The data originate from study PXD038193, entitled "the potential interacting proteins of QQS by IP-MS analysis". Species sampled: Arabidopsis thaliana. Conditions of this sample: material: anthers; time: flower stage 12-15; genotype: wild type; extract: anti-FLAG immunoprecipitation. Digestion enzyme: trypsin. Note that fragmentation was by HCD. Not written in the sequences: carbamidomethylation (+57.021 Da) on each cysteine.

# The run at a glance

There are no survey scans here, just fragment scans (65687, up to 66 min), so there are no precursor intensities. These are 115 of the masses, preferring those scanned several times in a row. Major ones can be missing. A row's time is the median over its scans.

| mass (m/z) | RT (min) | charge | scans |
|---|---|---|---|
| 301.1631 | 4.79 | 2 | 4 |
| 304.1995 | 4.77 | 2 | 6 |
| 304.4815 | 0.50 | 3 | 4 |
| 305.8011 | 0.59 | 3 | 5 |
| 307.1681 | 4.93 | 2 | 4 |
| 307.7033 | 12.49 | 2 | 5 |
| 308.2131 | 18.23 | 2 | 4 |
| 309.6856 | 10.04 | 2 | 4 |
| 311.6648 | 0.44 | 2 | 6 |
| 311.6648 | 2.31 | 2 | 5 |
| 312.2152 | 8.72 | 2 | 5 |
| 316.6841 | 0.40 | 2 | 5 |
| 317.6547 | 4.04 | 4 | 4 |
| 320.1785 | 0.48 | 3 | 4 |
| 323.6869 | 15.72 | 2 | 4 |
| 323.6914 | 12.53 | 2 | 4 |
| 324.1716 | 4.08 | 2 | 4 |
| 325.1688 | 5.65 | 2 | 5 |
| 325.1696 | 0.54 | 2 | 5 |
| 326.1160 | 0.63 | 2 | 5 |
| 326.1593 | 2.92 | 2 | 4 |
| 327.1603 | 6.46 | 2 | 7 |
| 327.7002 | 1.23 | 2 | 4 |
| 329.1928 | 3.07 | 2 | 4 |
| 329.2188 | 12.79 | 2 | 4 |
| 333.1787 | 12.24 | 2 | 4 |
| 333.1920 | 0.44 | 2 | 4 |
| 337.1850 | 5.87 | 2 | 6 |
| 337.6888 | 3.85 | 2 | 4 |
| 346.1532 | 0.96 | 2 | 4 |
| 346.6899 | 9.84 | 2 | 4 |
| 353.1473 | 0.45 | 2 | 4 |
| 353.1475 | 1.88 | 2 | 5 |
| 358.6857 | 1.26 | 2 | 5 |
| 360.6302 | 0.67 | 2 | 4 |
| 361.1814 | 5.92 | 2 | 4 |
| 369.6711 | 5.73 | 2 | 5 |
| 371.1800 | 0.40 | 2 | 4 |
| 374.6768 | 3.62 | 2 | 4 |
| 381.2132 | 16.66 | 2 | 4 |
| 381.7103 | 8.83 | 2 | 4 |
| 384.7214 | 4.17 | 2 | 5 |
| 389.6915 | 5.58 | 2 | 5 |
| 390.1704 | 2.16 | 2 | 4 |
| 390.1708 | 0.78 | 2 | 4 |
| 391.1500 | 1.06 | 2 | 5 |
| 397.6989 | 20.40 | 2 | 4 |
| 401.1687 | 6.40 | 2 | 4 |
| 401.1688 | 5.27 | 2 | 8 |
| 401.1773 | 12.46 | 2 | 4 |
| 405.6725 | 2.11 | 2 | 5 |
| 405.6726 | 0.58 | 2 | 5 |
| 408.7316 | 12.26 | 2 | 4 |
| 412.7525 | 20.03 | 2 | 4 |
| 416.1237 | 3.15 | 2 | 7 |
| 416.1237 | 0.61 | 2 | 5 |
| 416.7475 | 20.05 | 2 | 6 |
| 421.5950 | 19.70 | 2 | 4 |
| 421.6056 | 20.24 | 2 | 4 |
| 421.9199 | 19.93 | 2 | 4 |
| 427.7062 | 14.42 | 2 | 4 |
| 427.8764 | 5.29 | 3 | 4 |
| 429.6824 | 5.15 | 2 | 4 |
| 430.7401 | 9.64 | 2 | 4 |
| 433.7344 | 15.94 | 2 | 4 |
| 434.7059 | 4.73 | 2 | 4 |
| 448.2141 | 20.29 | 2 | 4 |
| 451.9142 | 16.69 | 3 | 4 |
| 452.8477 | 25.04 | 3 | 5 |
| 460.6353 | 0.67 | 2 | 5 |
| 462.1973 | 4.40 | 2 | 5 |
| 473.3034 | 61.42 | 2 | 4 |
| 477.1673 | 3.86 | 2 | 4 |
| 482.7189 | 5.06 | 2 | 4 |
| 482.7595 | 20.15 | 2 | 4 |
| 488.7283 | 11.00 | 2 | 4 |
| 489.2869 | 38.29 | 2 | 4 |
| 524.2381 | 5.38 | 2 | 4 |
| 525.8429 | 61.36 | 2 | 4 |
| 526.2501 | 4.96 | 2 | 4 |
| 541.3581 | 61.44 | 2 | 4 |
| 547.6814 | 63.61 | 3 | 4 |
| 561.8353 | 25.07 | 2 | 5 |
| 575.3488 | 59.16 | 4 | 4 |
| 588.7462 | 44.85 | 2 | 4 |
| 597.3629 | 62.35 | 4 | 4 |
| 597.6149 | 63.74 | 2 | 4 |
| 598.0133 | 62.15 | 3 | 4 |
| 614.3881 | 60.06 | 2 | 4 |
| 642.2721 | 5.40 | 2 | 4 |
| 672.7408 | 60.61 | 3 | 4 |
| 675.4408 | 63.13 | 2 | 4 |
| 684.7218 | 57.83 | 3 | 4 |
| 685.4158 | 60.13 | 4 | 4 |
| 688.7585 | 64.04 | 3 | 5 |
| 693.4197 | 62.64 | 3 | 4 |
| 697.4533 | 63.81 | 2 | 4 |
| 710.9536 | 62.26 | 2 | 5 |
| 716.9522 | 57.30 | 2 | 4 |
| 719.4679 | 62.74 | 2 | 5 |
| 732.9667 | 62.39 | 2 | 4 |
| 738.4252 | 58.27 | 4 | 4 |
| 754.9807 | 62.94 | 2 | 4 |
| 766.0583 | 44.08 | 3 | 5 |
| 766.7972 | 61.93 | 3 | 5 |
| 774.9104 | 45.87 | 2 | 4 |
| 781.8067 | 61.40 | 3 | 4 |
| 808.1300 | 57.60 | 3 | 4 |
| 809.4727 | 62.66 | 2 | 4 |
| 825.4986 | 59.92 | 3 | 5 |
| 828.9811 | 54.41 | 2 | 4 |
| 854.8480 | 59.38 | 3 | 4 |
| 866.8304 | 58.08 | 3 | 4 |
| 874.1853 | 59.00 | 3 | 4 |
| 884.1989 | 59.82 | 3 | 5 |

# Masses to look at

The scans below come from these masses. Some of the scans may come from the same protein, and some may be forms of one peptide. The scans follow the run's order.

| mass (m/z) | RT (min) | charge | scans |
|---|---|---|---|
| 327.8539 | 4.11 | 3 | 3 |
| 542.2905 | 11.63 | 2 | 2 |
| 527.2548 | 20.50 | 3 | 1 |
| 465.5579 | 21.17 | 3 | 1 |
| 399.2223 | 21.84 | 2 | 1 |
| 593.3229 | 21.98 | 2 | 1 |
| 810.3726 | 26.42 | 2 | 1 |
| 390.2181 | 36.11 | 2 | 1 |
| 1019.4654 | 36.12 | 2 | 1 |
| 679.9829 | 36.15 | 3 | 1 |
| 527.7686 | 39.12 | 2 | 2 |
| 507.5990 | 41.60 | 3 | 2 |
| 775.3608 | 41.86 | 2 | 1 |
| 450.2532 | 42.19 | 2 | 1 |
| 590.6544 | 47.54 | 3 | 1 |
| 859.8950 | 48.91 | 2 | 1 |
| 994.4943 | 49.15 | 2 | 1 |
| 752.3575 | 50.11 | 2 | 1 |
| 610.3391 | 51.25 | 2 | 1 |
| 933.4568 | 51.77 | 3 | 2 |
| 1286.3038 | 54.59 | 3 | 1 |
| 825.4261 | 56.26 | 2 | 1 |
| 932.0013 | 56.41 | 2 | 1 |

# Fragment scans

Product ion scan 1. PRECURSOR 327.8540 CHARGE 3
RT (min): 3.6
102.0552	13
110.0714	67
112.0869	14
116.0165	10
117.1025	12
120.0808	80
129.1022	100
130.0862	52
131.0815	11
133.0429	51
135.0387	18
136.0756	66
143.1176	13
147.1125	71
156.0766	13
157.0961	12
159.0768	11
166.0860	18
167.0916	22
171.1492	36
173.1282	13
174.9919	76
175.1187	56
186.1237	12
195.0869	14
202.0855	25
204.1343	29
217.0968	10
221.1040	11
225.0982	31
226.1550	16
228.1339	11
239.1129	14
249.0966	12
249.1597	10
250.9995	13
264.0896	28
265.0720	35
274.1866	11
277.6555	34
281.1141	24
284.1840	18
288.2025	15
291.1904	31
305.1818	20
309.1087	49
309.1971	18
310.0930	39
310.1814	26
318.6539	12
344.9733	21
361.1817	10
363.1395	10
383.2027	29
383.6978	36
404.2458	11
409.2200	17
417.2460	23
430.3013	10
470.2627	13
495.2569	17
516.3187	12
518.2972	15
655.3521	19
Peak assignments: y1-H2O (129.1022), y1 (147.1125), imm H (110.0714), y1-NH3 (130.0862), a2 (171.1492), y7-NH3^2+ (383.6978), y2 (204.1343), y7-H2O^2+ (383.2027), y3 (305.1818), y6 (655.3521), b8-H2O^2+ (409.2200), y5 (518.2972), y2-H2O (186.1237), y4 (404.2458)
Top candidate: VVQHNVTGK (almost certain)
Protein: Chlorophyll a-b binding protein 4, chloroplastic (LHCA4, P27521)

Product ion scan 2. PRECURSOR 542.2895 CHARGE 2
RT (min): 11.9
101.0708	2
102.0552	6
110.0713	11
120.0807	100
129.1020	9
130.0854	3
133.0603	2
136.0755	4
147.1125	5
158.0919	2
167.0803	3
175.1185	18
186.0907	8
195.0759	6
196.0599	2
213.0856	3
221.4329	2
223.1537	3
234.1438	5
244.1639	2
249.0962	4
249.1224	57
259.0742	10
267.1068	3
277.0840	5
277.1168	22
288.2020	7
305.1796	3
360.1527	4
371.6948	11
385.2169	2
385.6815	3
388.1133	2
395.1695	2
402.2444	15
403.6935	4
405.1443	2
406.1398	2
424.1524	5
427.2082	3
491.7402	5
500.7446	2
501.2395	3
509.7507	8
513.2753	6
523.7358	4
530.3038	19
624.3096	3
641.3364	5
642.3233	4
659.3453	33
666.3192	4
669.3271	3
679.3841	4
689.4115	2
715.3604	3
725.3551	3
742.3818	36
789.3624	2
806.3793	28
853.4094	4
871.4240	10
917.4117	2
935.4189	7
Peak assignments: imm H (110.0713), y1-H2O (129.1020), a1 (102.0552), y1 (147.1125), y2 (234.1438), b6 (666.3192), b2-H2O (249.0962), b2 (267.1068), y1-NH3 (130.0854), y3 (305.1796), imm Q (101.0708), y7 (689.4115), b3 (395.1695)
Top candidate: [Acetyl]-SHQTVALASK (more likely than not); alternatively KFFMQNLR (less likely)
Protein: Probable peroxygenase 7 (PXG7, B3H7A9), if the peptide is right

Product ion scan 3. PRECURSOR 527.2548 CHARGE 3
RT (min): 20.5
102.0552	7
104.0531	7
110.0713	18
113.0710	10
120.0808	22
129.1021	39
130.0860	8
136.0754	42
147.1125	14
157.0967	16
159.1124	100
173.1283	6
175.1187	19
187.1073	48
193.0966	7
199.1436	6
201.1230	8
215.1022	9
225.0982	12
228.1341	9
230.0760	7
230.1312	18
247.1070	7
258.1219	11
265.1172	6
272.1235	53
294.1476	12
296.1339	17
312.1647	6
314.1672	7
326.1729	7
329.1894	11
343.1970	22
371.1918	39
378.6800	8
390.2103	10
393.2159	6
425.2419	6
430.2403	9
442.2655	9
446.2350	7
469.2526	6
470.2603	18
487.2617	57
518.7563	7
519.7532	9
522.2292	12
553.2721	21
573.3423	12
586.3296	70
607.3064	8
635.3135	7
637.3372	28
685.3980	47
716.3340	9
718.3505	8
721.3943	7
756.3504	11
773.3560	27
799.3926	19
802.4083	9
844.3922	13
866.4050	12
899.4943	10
Peak assignments: imm Y (136.0754), y6 (773.3560), y4 (553.2721), y1 (175.1187), imm H (110.0713), b3 (296.1339), y7 (844.3922), b5 (522.2292), b2 (225.0982), y3 (390.2103), y5 (716.3340), b7-H2O (718.3505), b6 (635.3135), imm E (102.0552)
Top candidate: SHAPELTAGYYNTR (almost certain)
Protein: Beta-amylase 1, chloroplastic (BAM1, Q9LIR6)

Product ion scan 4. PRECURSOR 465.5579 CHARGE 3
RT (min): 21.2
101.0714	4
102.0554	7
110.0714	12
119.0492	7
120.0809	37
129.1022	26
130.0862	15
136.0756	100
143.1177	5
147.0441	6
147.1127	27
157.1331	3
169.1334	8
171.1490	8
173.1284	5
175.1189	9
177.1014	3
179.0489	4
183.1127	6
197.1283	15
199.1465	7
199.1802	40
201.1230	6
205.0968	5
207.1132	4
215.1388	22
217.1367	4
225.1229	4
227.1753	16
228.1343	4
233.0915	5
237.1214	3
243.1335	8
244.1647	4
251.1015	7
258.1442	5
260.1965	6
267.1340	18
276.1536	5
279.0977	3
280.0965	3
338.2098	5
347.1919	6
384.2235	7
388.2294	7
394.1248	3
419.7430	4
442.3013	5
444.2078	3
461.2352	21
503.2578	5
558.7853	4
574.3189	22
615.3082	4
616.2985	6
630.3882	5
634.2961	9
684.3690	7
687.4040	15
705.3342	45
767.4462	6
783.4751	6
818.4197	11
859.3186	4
Peak assignments: imm Y (136.0756), y1 (147.1127), y1-H2O (129.1022), y1-NH3 (130.0862), imm H (110.0714), a2 (251.1015), imm E (102.0554), y6^2+ (384.2235), y10^2+ (616.2985), y2 (260.1965), y6 (767.4462), y5 (630.3882), imm Q (101.0714), y7^2+ (419.7430), y9^2+ (558.7853), b2 (279.0977), b3 (394.1248)
Top candidate: YDDYAHEQILK (almost certain)
Protein: Beta-amylase 1, chloroplastic (BAM1, Q9LIR6)
Apparently also in the isolation window: ILAMDVNR [z=2] - y1 (175.1189), b2 (227.1753), y3 (388.2294), y4 (503.2578), y5 (634.2961), y6 (705.3342), y7 (818.4197)

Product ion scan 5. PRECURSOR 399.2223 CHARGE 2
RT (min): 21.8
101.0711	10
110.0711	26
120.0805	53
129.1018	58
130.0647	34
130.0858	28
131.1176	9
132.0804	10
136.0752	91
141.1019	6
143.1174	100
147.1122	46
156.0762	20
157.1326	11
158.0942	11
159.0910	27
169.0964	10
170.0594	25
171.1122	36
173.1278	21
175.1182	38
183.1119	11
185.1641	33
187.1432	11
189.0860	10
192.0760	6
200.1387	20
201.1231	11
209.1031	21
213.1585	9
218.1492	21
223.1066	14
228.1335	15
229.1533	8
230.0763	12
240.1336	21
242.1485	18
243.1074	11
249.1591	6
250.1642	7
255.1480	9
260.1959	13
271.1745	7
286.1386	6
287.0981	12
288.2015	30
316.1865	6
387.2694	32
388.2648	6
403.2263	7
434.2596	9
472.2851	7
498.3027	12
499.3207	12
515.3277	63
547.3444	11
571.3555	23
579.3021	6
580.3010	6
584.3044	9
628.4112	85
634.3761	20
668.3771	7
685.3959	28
Peak assignments: imm Y (136.0752), y1-H2O (129.1018), y1 (147.1122), y1-NH3 (130.0858), y6 (634.3761), a2 (223.1066), y2 (260.1959), y5 (547.3444), y4 (434.2596)
Top candidate: YSLSSLK (highly likely)
Protein: Beta-amylase 1, chloroplastic (BAM1, Q9LIR6)
Apparently also in the isolation window: LNVRPSI [z=2] - b2 (228.1335), y3 (316.1865), y4 (472.2851), y5 (571.3555), y6 (685.3959)

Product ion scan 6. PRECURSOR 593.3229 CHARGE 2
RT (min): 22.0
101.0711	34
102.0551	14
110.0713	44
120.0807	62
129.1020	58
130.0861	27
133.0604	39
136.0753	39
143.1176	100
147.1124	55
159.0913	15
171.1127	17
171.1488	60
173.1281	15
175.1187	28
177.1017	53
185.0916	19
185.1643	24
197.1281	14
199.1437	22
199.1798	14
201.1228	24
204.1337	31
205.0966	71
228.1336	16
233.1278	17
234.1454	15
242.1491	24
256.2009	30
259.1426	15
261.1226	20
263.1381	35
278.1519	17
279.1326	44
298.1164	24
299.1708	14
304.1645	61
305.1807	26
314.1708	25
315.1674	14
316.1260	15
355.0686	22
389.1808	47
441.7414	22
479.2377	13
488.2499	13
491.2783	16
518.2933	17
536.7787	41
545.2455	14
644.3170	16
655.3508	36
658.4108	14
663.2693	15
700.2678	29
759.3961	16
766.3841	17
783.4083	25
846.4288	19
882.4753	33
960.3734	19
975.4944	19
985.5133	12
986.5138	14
Compared with scan 1, this peptide measures about 204.09 Da heavier. Shared peaks include scan 1's y1, y2, y3, y5 and y6.
Peak assignments: b2 (205.0966), imm F (120.0807), b3 (304.1645), y1-H2O (129.1020), y1 (147.1124), a2 (177.1017), imm H (110.0713), y6 (655.3508), imm Q (101.0711), y8 (882.4753), y2 (204.1337), y1-NH3 (130.0861), y3 (305.1807), y7 (783.4083), y8^2+ (441.7414), y7-NH3 (766.3841), y5 (518.2933), y9^2+ (491.2783), internal NVT (315.1674), internal VQHN (479.2377)
Top candidate: GFVVQHNVTGK (almost certain)
Protein: Chlorophyll a-b binding protein 4, chloroplastic (LHCA4, P27521)

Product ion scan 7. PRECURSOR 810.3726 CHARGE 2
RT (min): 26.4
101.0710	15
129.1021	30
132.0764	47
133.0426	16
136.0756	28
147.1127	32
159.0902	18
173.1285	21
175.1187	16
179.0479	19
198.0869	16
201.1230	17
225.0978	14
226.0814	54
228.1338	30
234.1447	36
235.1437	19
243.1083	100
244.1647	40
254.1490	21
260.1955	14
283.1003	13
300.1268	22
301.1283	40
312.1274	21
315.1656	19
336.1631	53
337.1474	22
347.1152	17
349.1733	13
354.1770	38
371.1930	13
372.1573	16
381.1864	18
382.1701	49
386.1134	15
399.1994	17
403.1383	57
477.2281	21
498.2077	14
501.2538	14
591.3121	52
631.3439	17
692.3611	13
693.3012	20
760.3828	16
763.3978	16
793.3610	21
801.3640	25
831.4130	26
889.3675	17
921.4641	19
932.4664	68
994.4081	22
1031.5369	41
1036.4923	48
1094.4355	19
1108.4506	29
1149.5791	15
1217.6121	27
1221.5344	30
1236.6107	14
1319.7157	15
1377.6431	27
Peak assignments: b2 (243.1083), y8 (932.4664), b3 (403.1383), b2-NH3 (226.0814), y9 (1031.5369), y1 (147.1127), y1-H2O (129.1021), y11 (1377.6431), y10 (1217.6121), y7 (831.4130), prec-H2O^2+ (801.3640), imm W (159.0902), y5 (631.3439), y6 (760.3828), imm C(cam) (133.0426), b3-NH3 (386.1134), imm Q (101.0710), y2 (260.1955), b2-H2O (225.0978), internal QEL (371.1930)
Top candidate: NQCWVTAENQELK (highly likely)
Protein: Mitochondrial ATP-independent inner membrane protease subunit 2 (IMP1B, Q84VZ6)

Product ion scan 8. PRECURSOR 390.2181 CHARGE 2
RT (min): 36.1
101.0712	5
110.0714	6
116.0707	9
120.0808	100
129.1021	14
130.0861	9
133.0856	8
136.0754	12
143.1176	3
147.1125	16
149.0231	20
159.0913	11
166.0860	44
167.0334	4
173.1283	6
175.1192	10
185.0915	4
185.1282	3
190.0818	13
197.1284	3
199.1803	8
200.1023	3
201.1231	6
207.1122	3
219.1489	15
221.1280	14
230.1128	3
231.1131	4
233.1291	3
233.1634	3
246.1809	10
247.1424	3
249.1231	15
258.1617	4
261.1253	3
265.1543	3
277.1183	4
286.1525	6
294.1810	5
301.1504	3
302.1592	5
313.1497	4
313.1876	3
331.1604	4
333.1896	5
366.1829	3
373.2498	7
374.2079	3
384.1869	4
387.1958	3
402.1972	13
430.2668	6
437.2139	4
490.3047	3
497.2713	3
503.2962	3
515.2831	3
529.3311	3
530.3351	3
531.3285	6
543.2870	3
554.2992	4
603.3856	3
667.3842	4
Peak assignments: imm F (120.0808), y1 (166.0860), b4 (402.1972), imm Q (101.0712), b3 (331.1604), b4-H2O (384.1869), b3-H2O (313.1497), b2-H2O (185.0915), y2 (265.1543), b5-H2O (497.2713), internal QAL (313.1876), internal TQA (301.1504), b5 (515.2831), y2-H2O (247.1424)
Top candidate: TTQALVF (highly likely)
Protein: Profilin-2 (PRF2, Q42418)

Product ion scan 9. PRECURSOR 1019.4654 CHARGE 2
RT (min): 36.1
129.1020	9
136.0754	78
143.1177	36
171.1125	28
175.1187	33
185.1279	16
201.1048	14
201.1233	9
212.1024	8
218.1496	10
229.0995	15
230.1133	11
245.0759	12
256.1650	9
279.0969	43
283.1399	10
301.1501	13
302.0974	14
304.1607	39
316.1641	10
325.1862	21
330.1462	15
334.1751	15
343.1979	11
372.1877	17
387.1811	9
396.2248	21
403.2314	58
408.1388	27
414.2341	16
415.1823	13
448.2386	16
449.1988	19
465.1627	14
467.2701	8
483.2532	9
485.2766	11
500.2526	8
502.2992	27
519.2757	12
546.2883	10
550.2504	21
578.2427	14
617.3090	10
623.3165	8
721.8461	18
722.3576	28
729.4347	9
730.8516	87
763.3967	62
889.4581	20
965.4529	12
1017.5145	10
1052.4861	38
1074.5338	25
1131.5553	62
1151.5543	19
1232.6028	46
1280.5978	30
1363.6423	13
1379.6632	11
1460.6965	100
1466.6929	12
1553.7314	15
Peak assignments: y13 (1460.6965), y13^2+ (730.8516), imm Y (136.0754), y10 (1131.5553), y3 (403.2314), y11 (1232.6028), internal YD (279.0969), y2 (304.1607), a2 (143.1177), y1 (175.1187), b2 (171.1125), y4 (502.2992), internal YDE (408.1388), y9 (1074.5338), a5 (550.2504), y7 (889.4581), b4 (449.1988), y13-H2O^2+ (721.8461), internal PM (229.0995), internal PMT (330.1462), b3 (334.1751), internal PM-CO (201.1048), b5 (578.2427), y12 (1363.6423), internal DE (245.0759), b3-H2O (316.1641), y8 (1017.5145)
Top candidate: GIYDEPMTGGQCNLVVER (highly likely)
Protein: Profilin-2 (PRF2, Q42418)

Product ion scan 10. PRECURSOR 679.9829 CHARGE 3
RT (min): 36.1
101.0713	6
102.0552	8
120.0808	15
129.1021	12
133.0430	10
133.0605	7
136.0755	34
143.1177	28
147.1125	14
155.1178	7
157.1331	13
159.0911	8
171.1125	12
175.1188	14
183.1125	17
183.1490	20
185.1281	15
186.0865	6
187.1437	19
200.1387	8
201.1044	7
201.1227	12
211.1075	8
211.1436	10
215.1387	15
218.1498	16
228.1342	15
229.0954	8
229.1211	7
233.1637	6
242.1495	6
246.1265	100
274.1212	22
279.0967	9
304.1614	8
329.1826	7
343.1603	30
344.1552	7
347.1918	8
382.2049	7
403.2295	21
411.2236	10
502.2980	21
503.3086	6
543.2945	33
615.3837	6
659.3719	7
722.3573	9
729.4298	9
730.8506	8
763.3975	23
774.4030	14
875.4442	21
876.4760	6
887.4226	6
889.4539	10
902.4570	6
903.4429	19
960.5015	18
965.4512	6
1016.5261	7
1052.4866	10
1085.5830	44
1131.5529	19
Same neutral mass as scan 9, in a different charge state and at about the same time. Recurring here: scan 9's b2, y1, y2, y3, y4, y7, y10 and y13^2+.
Peak assignments: imm Y (136.0755), a2 (143.1177), y4 (502.2980), y3 (403.2295), y10 (1131.5529), y1 (175.1188), b2 (171.1125), y7 (889.4539), imm C(cam) (133.0430), y6 (729.4298), y13^2+ (730.8506), y2 (304.1614), imm E (102.0552), internal TGGQ (344.1552), y5 (615.3837), imm Q (101.0713)
Top candidate: GIYDEPMTGGQCNLVVER (almost certain)
Protein: Profilin-2 (PRF2, Q42418)

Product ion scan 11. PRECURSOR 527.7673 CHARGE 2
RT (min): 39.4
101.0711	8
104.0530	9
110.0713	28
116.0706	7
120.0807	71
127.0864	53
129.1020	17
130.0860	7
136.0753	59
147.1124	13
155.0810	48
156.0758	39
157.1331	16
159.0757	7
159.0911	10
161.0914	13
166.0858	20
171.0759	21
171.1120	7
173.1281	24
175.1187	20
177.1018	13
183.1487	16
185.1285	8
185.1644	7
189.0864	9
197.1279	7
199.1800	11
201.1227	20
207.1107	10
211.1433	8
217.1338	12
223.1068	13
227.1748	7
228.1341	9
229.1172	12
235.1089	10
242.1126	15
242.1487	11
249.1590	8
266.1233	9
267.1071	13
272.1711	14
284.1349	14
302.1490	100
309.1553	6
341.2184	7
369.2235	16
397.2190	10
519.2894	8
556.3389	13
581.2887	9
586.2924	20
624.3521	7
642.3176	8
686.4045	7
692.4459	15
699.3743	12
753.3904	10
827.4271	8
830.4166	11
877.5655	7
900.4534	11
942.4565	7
Peak assignments: b3 (302.1490), imm F (120.0807), a2 (127.0864), b2 (155.0810), y1 (156.0758), imm H (110.0713), y2 (284.1349), y2-NH3 (267.1071), y7 (900.4534), y3 (397.2190), y6 (753.3904), y2-H2O (266.1233), imm Q (101.0711), y5 (624.3521), internal NLL (341.2184)
Top candidate: GPFENLLQH (almost certain)
Protein: Chlorophyll a-b binding protein 4, chloroplastic (LHCA4, P27521)

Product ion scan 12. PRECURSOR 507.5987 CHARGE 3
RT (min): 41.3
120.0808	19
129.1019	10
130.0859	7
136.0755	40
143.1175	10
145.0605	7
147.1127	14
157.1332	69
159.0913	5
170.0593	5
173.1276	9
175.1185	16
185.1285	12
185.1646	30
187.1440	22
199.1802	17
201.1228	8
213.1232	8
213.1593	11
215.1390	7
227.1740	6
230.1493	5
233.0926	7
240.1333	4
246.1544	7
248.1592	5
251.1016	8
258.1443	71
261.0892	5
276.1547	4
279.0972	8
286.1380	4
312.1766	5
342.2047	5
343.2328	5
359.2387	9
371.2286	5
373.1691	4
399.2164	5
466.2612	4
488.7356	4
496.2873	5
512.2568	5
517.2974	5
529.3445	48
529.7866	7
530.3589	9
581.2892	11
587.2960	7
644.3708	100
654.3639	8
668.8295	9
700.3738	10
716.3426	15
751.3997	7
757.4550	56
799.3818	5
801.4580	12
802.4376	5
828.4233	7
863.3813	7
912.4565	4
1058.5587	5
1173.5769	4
Peak assignments: y2-H2O (258.1443), a2 (157.1332), imm Y (136.0755), imm F (120.0808), y1 (147.1127), b2 (185.1285), y1-H2O (129.1019), y11^2+ (668.8295), y5 (654.3639), y1-NH3 (130.0859), y9^2+ (529.7866), y10^2+ (587.2960), y3-H2O (371.2286), y4 (517.2974), y9 (1058.5587), internal DGSL (373.1691), y10 (1173.5769), y2 (276.1547)
Top candidate: AIYDGSLFHQLEK (almost certain)
Protein: Probable peroxygenase 7 (PXG7, B3H7A9)
Apparently also in the isolation window: LRPEFGAGLDAFTK [z=3] - y2 (248.1592), b4 (496.2873), y5 (581.2892), b6 (700.3738), y7 (751.3997)

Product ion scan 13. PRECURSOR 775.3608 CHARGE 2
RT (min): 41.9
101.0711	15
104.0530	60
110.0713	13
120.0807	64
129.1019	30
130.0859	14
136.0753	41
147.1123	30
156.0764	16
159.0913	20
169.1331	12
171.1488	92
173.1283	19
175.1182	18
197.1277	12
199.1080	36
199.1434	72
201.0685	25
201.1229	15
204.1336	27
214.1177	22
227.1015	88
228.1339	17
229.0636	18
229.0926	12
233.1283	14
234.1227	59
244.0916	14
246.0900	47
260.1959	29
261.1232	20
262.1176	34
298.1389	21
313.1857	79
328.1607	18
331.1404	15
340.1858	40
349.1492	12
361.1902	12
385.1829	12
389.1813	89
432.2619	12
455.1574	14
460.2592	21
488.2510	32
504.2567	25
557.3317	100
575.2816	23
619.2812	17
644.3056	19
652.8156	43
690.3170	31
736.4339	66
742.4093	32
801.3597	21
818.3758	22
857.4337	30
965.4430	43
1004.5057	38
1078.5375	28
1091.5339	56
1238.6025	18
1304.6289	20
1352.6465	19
Peak assignments: imm F (120.0807), imm M (104.0530), b2 (246.0900), y11^2+ (652.8156), y8 (965.4430), internal PEL (340.1858), y6 (690.3170), y1-H2O (129.1019), y1 (147.1123), y9 (1078.5375), y2 (204.1336), y4 (504.2567), y7 (818.3758), imm W (159.0913), y11 (1304.6289), y11-NH3^2+ (644.3056), b2-NH3 (229.0636), y5 (619.2812), imm Q (101.0711), b4-NH3 (455.1574), y1-NH3 (130.0859)
Top candidate: MNPELFQADNWGK (almost certain)
Protein: Beta-amylase 1, chloroplastic (BAM1, Q9LIR6)
Apparently also in the isolation window: VVNFSFDGQPAELK [z=2] - b2 (199.1434), y2 (260.1959), b3 (313.1857), y5 (557.3317), y7 (742.4093), y8 (857.4337), y9 (1004.5057), y10 (1091.5339), y11 (1238.6025), y12 (1352.6465)

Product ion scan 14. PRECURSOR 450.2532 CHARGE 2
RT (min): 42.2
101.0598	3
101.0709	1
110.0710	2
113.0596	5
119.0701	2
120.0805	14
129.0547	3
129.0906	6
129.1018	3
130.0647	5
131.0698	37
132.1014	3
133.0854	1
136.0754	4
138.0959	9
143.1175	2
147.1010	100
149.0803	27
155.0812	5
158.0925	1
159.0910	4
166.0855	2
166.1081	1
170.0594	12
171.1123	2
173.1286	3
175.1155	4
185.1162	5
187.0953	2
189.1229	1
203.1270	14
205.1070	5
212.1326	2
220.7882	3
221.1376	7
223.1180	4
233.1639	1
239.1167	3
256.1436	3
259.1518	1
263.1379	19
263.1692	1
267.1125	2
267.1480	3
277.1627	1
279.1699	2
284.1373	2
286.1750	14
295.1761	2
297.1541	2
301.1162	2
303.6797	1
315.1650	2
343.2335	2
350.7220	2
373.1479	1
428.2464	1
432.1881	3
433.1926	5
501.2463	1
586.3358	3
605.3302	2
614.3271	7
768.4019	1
Peak assignments: y3 (286.1750), b5 (614.3271), imm W (159.0910), a5 (586.3358), y1 (132.1014), b3-H2O (297.1541), y2-H2O (171.1123), b3 (315.1650), b7 (768.4019), b4 (501.2463), y2 (189.1229)
Top candidate: KGEWLPGL (more likely than not)
Protein: Chlorophyll a-b binding protein 4, chloroplastic (LHCA4, P27521), if the peptide is right

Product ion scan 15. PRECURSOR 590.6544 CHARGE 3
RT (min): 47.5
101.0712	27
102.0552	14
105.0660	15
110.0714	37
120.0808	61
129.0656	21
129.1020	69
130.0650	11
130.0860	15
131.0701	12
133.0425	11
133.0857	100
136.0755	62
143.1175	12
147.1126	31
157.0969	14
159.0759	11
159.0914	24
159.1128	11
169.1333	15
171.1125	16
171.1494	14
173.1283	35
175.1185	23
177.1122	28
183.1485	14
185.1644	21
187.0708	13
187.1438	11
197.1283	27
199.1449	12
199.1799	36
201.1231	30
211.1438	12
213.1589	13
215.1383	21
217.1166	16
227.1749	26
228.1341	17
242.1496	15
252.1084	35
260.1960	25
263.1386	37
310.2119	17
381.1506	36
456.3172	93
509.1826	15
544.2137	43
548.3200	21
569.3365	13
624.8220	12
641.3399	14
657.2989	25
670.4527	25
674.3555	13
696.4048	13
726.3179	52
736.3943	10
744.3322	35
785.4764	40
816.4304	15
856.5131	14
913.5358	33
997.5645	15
Peak assignments: y4 (456.3172), y1-H2O (129.1020), imm Y (136.0755), b6-H2O (726.3179), b4 (544.2137), y7 (785.4764), imm H (110.0714), b3 (381.1506), b2 (252.1084), b6 (744.3322), y9 (913.5358), y1 (147.1126), y6 (670.4527), y2 (260.1960), b5 (657.2989), y11-H2O^2+ (548.3200), internal LPV (310.2119), y1-NH3 (130.0860), internal LGA (242.1496), imm E (102.0552), y8 (856.5131)
Top candidate: NHEYISLGADTLPVLK (almost certain)
Protein: Beta-amylase 1, chloroplastic (BAM1, Q9LIR6)

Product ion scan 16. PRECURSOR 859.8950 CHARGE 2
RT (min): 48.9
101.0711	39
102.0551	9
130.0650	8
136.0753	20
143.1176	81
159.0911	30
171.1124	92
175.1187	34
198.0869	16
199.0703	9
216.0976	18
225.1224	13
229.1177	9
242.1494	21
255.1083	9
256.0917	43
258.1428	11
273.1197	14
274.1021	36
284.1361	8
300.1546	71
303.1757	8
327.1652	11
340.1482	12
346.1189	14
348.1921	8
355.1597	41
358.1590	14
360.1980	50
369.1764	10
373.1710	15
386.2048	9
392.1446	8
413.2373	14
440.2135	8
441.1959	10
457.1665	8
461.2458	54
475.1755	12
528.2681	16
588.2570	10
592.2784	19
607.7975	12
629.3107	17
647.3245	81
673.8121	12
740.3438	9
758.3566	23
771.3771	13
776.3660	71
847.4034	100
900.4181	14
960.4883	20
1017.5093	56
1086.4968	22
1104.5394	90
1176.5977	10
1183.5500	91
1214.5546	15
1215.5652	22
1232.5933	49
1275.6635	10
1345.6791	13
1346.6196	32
Peak assignments: y9 (1183.5500), b3-H2O (256.0917), b4-H2O (355.1597), imm Q (101.0711), b3 (274.1021), y1 (175.1187), y10 (1346.6196), imm W (159.0911), y8 (1086.4968), imm Y (136.0753), y9^2+ (592.2784), b4 (373.1710), y7 (900.4181), y6 (771.3771), y10^2+ (673.8121), internal GTV (258.1428), imm E (102.0551)
Top candidate: DGTVYPWETYQGFR (almost certain)
Protein: Probable peroxygenase 7 (PXG7, B3H7A9)

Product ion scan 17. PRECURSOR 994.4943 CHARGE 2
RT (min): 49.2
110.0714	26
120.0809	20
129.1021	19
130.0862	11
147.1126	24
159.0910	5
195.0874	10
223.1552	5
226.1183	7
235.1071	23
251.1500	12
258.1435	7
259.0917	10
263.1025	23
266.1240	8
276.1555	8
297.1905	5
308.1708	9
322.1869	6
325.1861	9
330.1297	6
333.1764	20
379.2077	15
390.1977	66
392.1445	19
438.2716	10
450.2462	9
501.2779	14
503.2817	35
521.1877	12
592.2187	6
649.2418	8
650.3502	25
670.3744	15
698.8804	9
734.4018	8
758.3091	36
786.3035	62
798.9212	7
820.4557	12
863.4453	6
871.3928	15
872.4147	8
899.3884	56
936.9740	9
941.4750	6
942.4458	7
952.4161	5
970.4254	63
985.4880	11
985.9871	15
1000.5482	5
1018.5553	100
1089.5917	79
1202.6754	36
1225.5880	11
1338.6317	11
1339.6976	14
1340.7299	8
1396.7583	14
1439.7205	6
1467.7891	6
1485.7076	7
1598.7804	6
Peak assignments: y10 (1018.5553), y11 (1089.5917), y4 (390.1977), b9 (970.4254), b7 (786.3035), b8 (899.3884), a7 (758.3091), y12 (1202.6754), y5 (503.2817), imm H (110.0714), y6 (650.3502), y1 (147.1126), b2 (263.1025), a2 (235.1071), y3 (333.1764), imm F (120.0809), y1-H2O (129.1021), b3 (392.1445), y13^2+ (670.3744), a8 (871.3928), prec-H2O^2+ isotope (985.9871), internal AGHL (379.2077), y14 (1396.7583), y8 (820.4557), internal HL (251.1500), b4 (521.1877), prec-H2O^2+ (985.4880), y1-NH3 (130.0862), b13 (1338.6317), internal GH (195.0874), internal EE (259.0917), internal GHL (308.1708), y18^2+ (936.9740), y14^2+ (698.8804), y15^2+ (734.4018), b6 (649.2418), internal AGH (266.1240), y2 (276.1555), y2-H2O (258.1435), b14 (1485.7076), y16^2+ (798.9212), b15 (1598.7804), internal EEA (330.1297), internal HLA (322.1869), y17^2+ (863.4453), y15 (1467.7891), b5 (592.2187), internal HL-CO (223.1552), b9-H2O (952.4161), y10-H2O (1000.5482)
Top candidate: DFEEAGHLAPTGLFLGGEK (almost certain)
Protein: Profilin-2 (PRF2, Q42418)

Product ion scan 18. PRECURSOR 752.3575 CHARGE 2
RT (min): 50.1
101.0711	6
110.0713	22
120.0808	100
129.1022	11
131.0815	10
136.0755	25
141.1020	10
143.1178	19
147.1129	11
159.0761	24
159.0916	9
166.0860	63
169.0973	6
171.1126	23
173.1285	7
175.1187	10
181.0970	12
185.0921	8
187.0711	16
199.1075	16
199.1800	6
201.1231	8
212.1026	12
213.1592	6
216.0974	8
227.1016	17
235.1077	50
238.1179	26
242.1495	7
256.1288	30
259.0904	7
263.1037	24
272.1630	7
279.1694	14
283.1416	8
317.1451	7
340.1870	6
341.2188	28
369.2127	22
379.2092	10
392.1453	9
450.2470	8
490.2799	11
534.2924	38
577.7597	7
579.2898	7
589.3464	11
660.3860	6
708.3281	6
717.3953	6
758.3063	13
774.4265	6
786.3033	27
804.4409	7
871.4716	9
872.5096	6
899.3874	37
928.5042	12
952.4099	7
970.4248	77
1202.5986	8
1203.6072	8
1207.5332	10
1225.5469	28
Relative to scan 17, this peptide measures about 484.27 Da lighter. Recurring here: that scan's b2, b3, b7, b8 and b9. Moved by the same mass: that scan's y10 to 534.2924 (y5 here).
Peak assignments: imm F (120.0808), b9 (970.4248), y1 (166.0860), a2 (235.1077), y5 (534.2924), b8 (899.3874), internal PTG (256.1288), b12 (1225.5469), b7 (786.3033), internal PTG-H2O (238.1179), b2 (263.1037), internal TG (159.0761), internal GL (171.1126), internal PTGL (369.2127), imm H (110.0713), internal GL-CO (143.1178), internal PT (199.1075), y2 (279.1694), a7 (758.3063), internal PT-H2O (181.0970), b12-H2O (1207.5332), internal AGHL (379.2092), internal TG-CO (131.0815), internal AP-CO (141.1020), b3 (392.1453), internal EE (259.0904), b9-H2O (952.4099), internal AP (169.0973)
Top candidate: DFEEAGHLAPTGLF (almost certain)
Protein: Profilin-2 (PRF2, Q42418)

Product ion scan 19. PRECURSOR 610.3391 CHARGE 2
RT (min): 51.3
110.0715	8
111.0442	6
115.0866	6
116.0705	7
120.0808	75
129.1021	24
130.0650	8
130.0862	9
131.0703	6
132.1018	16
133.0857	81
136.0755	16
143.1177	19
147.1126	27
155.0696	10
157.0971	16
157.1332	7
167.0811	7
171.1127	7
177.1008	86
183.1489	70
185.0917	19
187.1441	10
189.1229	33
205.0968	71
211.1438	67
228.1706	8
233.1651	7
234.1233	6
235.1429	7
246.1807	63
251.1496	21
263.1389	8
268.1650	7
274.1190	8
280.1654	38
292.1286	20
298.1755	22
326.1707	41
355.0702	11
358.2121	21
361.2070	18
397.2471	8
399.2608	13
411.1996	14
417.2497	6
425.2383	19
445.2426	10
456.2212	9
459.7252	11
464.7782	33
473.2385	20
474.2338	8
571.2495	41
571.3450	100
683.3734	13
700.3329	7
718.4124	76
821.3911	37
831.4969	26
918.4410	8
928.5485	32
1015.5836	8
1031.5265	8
Peak assignments: y5 (571.3450), a2 (177.1008), y6 (718.4124), imm F (120.0808), b2 (205.0968), internal PL-CO (183.1489), internal PL (211.1438), y2 (246.1807), internal PID (326.1707), internal SPL-H2O (280.1654), y8^2+ (464.7782), y8 (928.5485), y1 (147.1126), y7 (831.4969), y1-H2O (129.1021), internal SPL (298.1755), internal PLF (358.2121), internal FPID (473.2385), b3 (292.1286), internal PIDV (425.2383), internal SP (185.0917), y3 (361.2070), internal SP-CO (157.0971), internal PLFPID (683.3734), internal FSPL (445.2426), y1-NH3 (130.0862), y9 (1015.5836), y2-H2O (228.1706), b3-H2O (274.1190), internal SP-H2O (167.0811)
Top candidate: GFSPLFPIDVK (almost certain)
Protein: Probable peroxygenase 7 (PXG7, B3H7A9)

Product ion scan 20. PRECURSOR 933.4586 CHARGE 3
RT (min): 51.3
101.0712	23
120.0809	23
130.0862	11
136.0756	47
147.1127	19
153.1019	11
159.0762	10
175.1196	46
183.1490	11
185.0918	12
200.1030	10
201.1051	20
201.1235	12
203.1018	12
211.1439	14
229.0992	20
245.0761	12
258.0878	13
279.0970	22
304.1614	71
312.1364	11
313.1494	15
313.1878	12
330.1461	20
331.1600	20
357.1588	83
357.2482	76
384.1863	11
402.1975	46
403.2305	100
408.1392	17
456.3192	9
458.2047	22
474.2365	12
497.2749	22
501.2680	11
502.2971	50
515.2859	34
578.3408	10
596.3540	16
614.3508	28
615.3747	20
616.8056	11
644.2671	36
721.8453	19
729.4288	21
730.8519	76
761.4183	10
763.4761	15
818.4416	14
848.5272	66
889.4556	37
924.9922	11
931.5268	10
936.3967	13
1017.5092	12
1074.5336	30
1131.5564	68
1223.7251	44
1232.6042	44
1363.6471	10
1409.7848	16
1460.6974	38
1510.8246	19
Compared with scan 10, the neutral mass is about 760.43 Da heavier. Recurring here: scan 10's y2, y3, y4, y5, y6, y7, y10 and y13^2+. Moved by the same mass: scan 10's b2 to 931.5268 (b9 here).
Peak assignments: y3 (403.2305), y13^2+ (730.8519), y2 (304.1614), y10 (1131.5564), y4 (502.2971), imm Y (136.0756), y1 (175.1196), b4 (402.1975), y11 (1232.6042), y13 (1460.6974), y7 (889.4556), b5 (515.2859), y9 (1074.5336), b6 (614.3508), imm F (120.0809), imm Q (101.0712), b5-H2O (497.2749), internal YD (279.0970), y6 (729.4288), internal PM-CO (201.1051), internal PM (229.0992), b3 (331.1600), y5 (615.3747), internal PMT (330.1461), y13-H2O^2+ (721.8453), internal YDE (408.1392), b3-H2O (313.1494), b8 (818.4416), b2 (203.1018), b2-H2O (185.0918), internal DE (245.0761), y8 (1017.5092), internal QAL (313.1878), internal PMT-H2O (312.1364), y11^2+ (616.8056), b4-H2O (384.1863), b7 (761.4183), internal TG (159.0762), internal QA (200.1030), b9 (931.5268), y12 (1363.6471)
Top candidate: TTQALVFGIYDEPMTGGQCNLVVER (almost certain)
Protein: Profilin-2 (PRF2, Q42418)

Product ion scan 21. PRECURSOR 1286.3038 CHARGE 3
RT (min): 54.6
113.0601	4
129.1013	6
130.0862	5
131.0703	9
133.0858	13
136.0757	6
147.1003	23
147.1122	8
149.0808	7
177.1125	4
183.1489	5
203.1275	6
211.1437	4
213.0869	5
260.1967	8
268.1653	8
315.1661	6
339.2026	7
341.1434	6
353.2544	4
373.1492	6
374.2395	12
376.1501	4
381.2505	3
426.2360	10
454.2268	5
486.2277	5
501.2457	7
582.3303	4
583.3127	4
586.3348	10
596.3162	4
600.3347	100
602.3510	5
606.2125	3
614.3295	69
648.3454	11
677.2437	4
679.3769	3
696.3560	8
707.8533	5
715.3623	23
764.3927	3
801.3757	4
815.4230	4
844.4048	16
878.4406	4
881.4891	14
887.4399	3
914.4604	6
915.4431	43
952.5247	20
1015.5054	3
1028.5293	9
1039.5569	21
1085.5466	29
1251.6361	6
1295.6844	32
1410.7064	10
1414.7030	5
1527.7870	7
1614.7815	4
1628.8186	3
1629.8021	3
Peak assignments: y5 (600.3347), b5 (614.3295), y8 (915.4431), y12 (1295.6844), y10 (1085.5466), y6 (715.3623), b10 (1039.5569), b9 (952.5247), y7 (844.4048), b8 (881.4891), y3 (374.2395), y12^2+ (648.3454), y13 (1410.7064), internal PGLAS (426.2360), a5 (586.3348), y9 (1028.5293), internal LPG (268.1653), y1 (147.1122), y2 (260.1967), b4 (501.2457), b14 (1527.7870), internal PGLA (339.2026), b3-H2O^2+ (149.0808), imm Y (136.0757), internal GEW (373.1492), internal PEN (341.1434), b12 (1251.6361), y1-H2O (129.1013), b3 (315.1661), internal PENL (454.2268), internal LP-CO (183.1489), y1-NH3 (130.0862), internal PD (213.0869), b13 (1414.7030), b13^2+ (707.8533), internal PDY (376.1501), y5-NH3 (583.3127), b17-NH3^2+ (878.4406), b5-H2O (596.3162), internal LP (211.1437), y5-H2O (582.3303), b15 (1628.8186), b14^2+ (764.3927), internal LPGL (381.2505)
Top candidate: KGEWLPGLASPDYLTGSLAGDNGFDPLGLAEDPENLK (almost certain)
Protein: Chlorophyll a-b binding protein 4, chloroplastic (LHCA4, P27521)

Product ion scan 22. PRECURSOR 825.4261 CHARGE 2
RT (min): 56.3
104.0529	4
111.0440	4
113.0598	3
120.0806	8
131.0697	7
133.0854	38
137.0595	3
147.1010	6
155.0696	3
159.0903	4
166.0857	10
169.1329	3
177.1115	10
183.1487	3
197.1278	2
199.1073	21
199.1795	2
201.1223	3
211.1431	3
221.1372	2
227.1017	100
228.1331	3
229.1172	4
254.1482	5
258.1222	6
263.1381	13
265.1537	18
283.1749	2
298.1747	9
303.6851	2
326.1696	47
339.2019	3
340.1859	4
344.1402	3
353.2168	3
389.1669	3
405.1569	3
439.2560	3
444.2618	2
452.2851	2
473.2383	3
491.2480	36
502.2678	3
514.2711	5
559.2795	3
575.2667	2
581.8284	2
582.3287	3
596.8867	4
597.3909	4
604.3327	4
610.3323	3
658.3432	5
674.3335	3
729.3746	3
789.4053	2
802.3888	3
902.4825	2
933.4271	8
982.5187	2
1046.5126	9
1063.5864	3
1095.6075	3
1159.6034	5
Peak assignments: internal PEV (326.1696), y4 (491.2480), y2 (265.1537), y1 (166.0857), b10 (1046.5126), imm F (120.0806), b9 (933.4271), b2 (258.1222), b11 (1159.6034), internal LPE (340.1859), imm M (104.0529), y5 (604.3327), imm W (159.0903), b6-CH4SO (610.3323), b8 (802.3888), internal LPEV (439.2560), b3 (405.1569), internal GVA (228.1331), y4-H2O (473.2383), b6 (674.3335), b10-CH4SO (982.5187), b5 (575.2667)
Top candidate: WAM[Oxidation]LGVAGMLLPEVF (highly likely); alternatively WAMLGVAGM[Oxidation]LLPEVF (less likely)
Protein: Chlorophyll a-b binding protein 4, chloroplastic (LHCA4, P27521)

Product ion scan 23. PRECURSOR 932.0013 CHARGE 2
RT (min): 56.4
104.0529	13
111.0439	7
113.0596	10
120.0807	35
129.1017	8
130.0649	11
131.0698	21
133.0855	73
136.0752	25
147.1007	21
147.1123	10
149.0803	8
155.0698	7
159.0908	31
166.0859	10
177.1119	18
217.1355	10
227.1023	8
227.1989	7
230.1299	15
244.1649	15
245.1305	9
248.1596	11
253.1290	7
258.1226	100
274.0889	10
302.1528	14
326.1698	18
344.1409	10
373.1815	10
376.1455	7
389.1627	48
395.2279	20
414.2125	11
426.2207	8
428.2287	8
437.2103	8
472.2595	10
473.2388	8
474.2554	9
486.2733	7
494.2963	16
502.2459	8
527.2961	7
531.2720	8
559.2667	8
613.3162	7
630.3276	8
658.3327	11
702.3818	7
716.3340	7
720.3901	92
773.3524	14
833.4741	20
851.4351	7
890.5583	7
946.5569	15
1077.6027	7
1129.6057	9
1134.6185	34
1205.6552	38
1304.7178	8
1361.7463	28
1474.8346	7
Peak assignments: b2 (258.1226), y6 (720.3901), b3 (389.1627), y11 (1205.6552), imm F (120.0807), y10 (1134.6185), imm W (159.0908), y13 (1361.7463), y3 (395.2279), y7 (833.4741), internal PEV (326.1698), y4 (494.2963), y8 (946.5569), a2 (230.1299), internal MLG (302.1528), imm M (104.0529), y2 (248.1596), b6 (658.3327), y1 (147.1123), internal ML-CO (217.1355), internal ML (245.1305), internal PE (227.1023), internal PEVF (473.2388), y12 (1304.7178), b5 (559.2667), b4 (502.2459), a5 (531.2720), y1-H2O (129.1017), y6-H2O (702.3818), y14 (1474.8346), y9 (1077.6027)
Top candidate: WAMLGVAGMLLPEVFTK (almost certain)
Protein: Chlorophyll a-b binding protein 4, chloroplastic (LHCA4, P27521)

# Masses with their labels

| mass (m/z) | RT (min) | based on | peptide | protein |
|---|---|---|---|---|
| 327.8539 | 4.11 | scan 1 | VVQHNVTGK | LHCA4 |
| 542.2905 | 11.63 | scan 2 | [Acetyl]-SHQTVALASK (uncertain) | PXG7, if the peptide is right |
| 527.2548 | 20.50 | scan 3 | SHAPELTAGYYNTR | BAM1 |
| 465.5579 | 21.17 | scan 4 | YDDYAHEQILK | BAM1 |
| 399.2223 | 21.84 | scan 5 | YSLSSLK | BAM1 |
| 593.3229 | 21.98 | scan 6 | GFVVQHNVTGK | LHCA4 |
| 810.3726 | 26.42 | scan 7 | NQCWVTAENQELK | IMP1B |
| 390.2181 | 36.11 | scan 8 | TTQALVF | PRF2 |
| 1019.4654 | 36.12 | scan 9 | GIYDEPMTGGQCNLVVER | PRF2 |
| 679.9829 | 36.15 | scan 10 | GIYDEPMTGGQCNLVVER | PRF2 |
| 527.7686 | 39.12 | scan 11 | GPFENLLQH | LHCA4 |
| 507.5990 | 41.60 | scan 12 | AIYDGSLFHQLEK | PXG7 |
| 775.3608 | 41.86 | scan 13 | MNPELFQADNWGK | BAM1 |
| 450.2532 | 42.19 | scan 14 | KGEWLPGL (uncertain) | LHCA4, if the peptide is right |
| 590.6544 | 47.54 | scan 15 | NHEYISLGADTLPVLK | BAM1 |
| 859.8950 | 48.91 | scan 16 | DGTVYPWETYQGFR | PXG7 |
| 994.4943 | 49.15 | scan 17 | DFEEAGHLAPTGLFLGGEK | PRF2 |
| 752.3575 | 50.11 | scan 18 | DFEEAGHLAPTGLF | PRF2 |
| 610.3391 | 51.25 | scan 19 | GFSPLFPIDVK | PXG7 |
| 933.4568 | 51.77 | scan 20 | TTQALVFGIYDEPMTGGQCNLVVER | PRF2 |
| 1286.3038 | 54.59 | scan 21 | KGEWLPGLASPDYLTGSLAGDNGFDPLGLAEDPENLK | LHCA4 |
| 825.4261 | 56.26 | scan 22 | WAM[Oxidation]LGVAGMLLPEVF (site uncertain) | LHCA4 |
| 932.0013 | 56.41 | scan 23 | WAMLGVAGMLLPEVFTK | LHCA4 |

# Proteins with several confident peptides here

- Scans 1, 6, 11, 21, 22 and 23: 6 peptides of Chlorophyll a-b binding protein 4, chloroplastic (LHCA4, P27521). These scans cover residues 54-90, 102-118 and 218-237 of its 251 residues. Scan 14 may belong here too.
- Scans 3, 4, 5, 13 and 15: 5 peptides of Beta-amylase 1, chloroplastic (BAM1, Q9LIR6). These scans cover residues 225-240, 306-312, 404-417, 483-493 and 518-530 of its 575 residues.
- Scans 8, 9, 10, 17, 18 and 20: 5 peptides of Profilin-2 (PRF2, Q42418). These scans cover residues 53-71 and 97-121 of its 131 residues.
- Scans 12, 16 and 19: 3 peptides of Probable peroxygenase 7 (PXG7, B3H7A9). These scans cover residues 42-55, 84-94 and 183-195 of its 210 residues. Scan 2 may belong here too.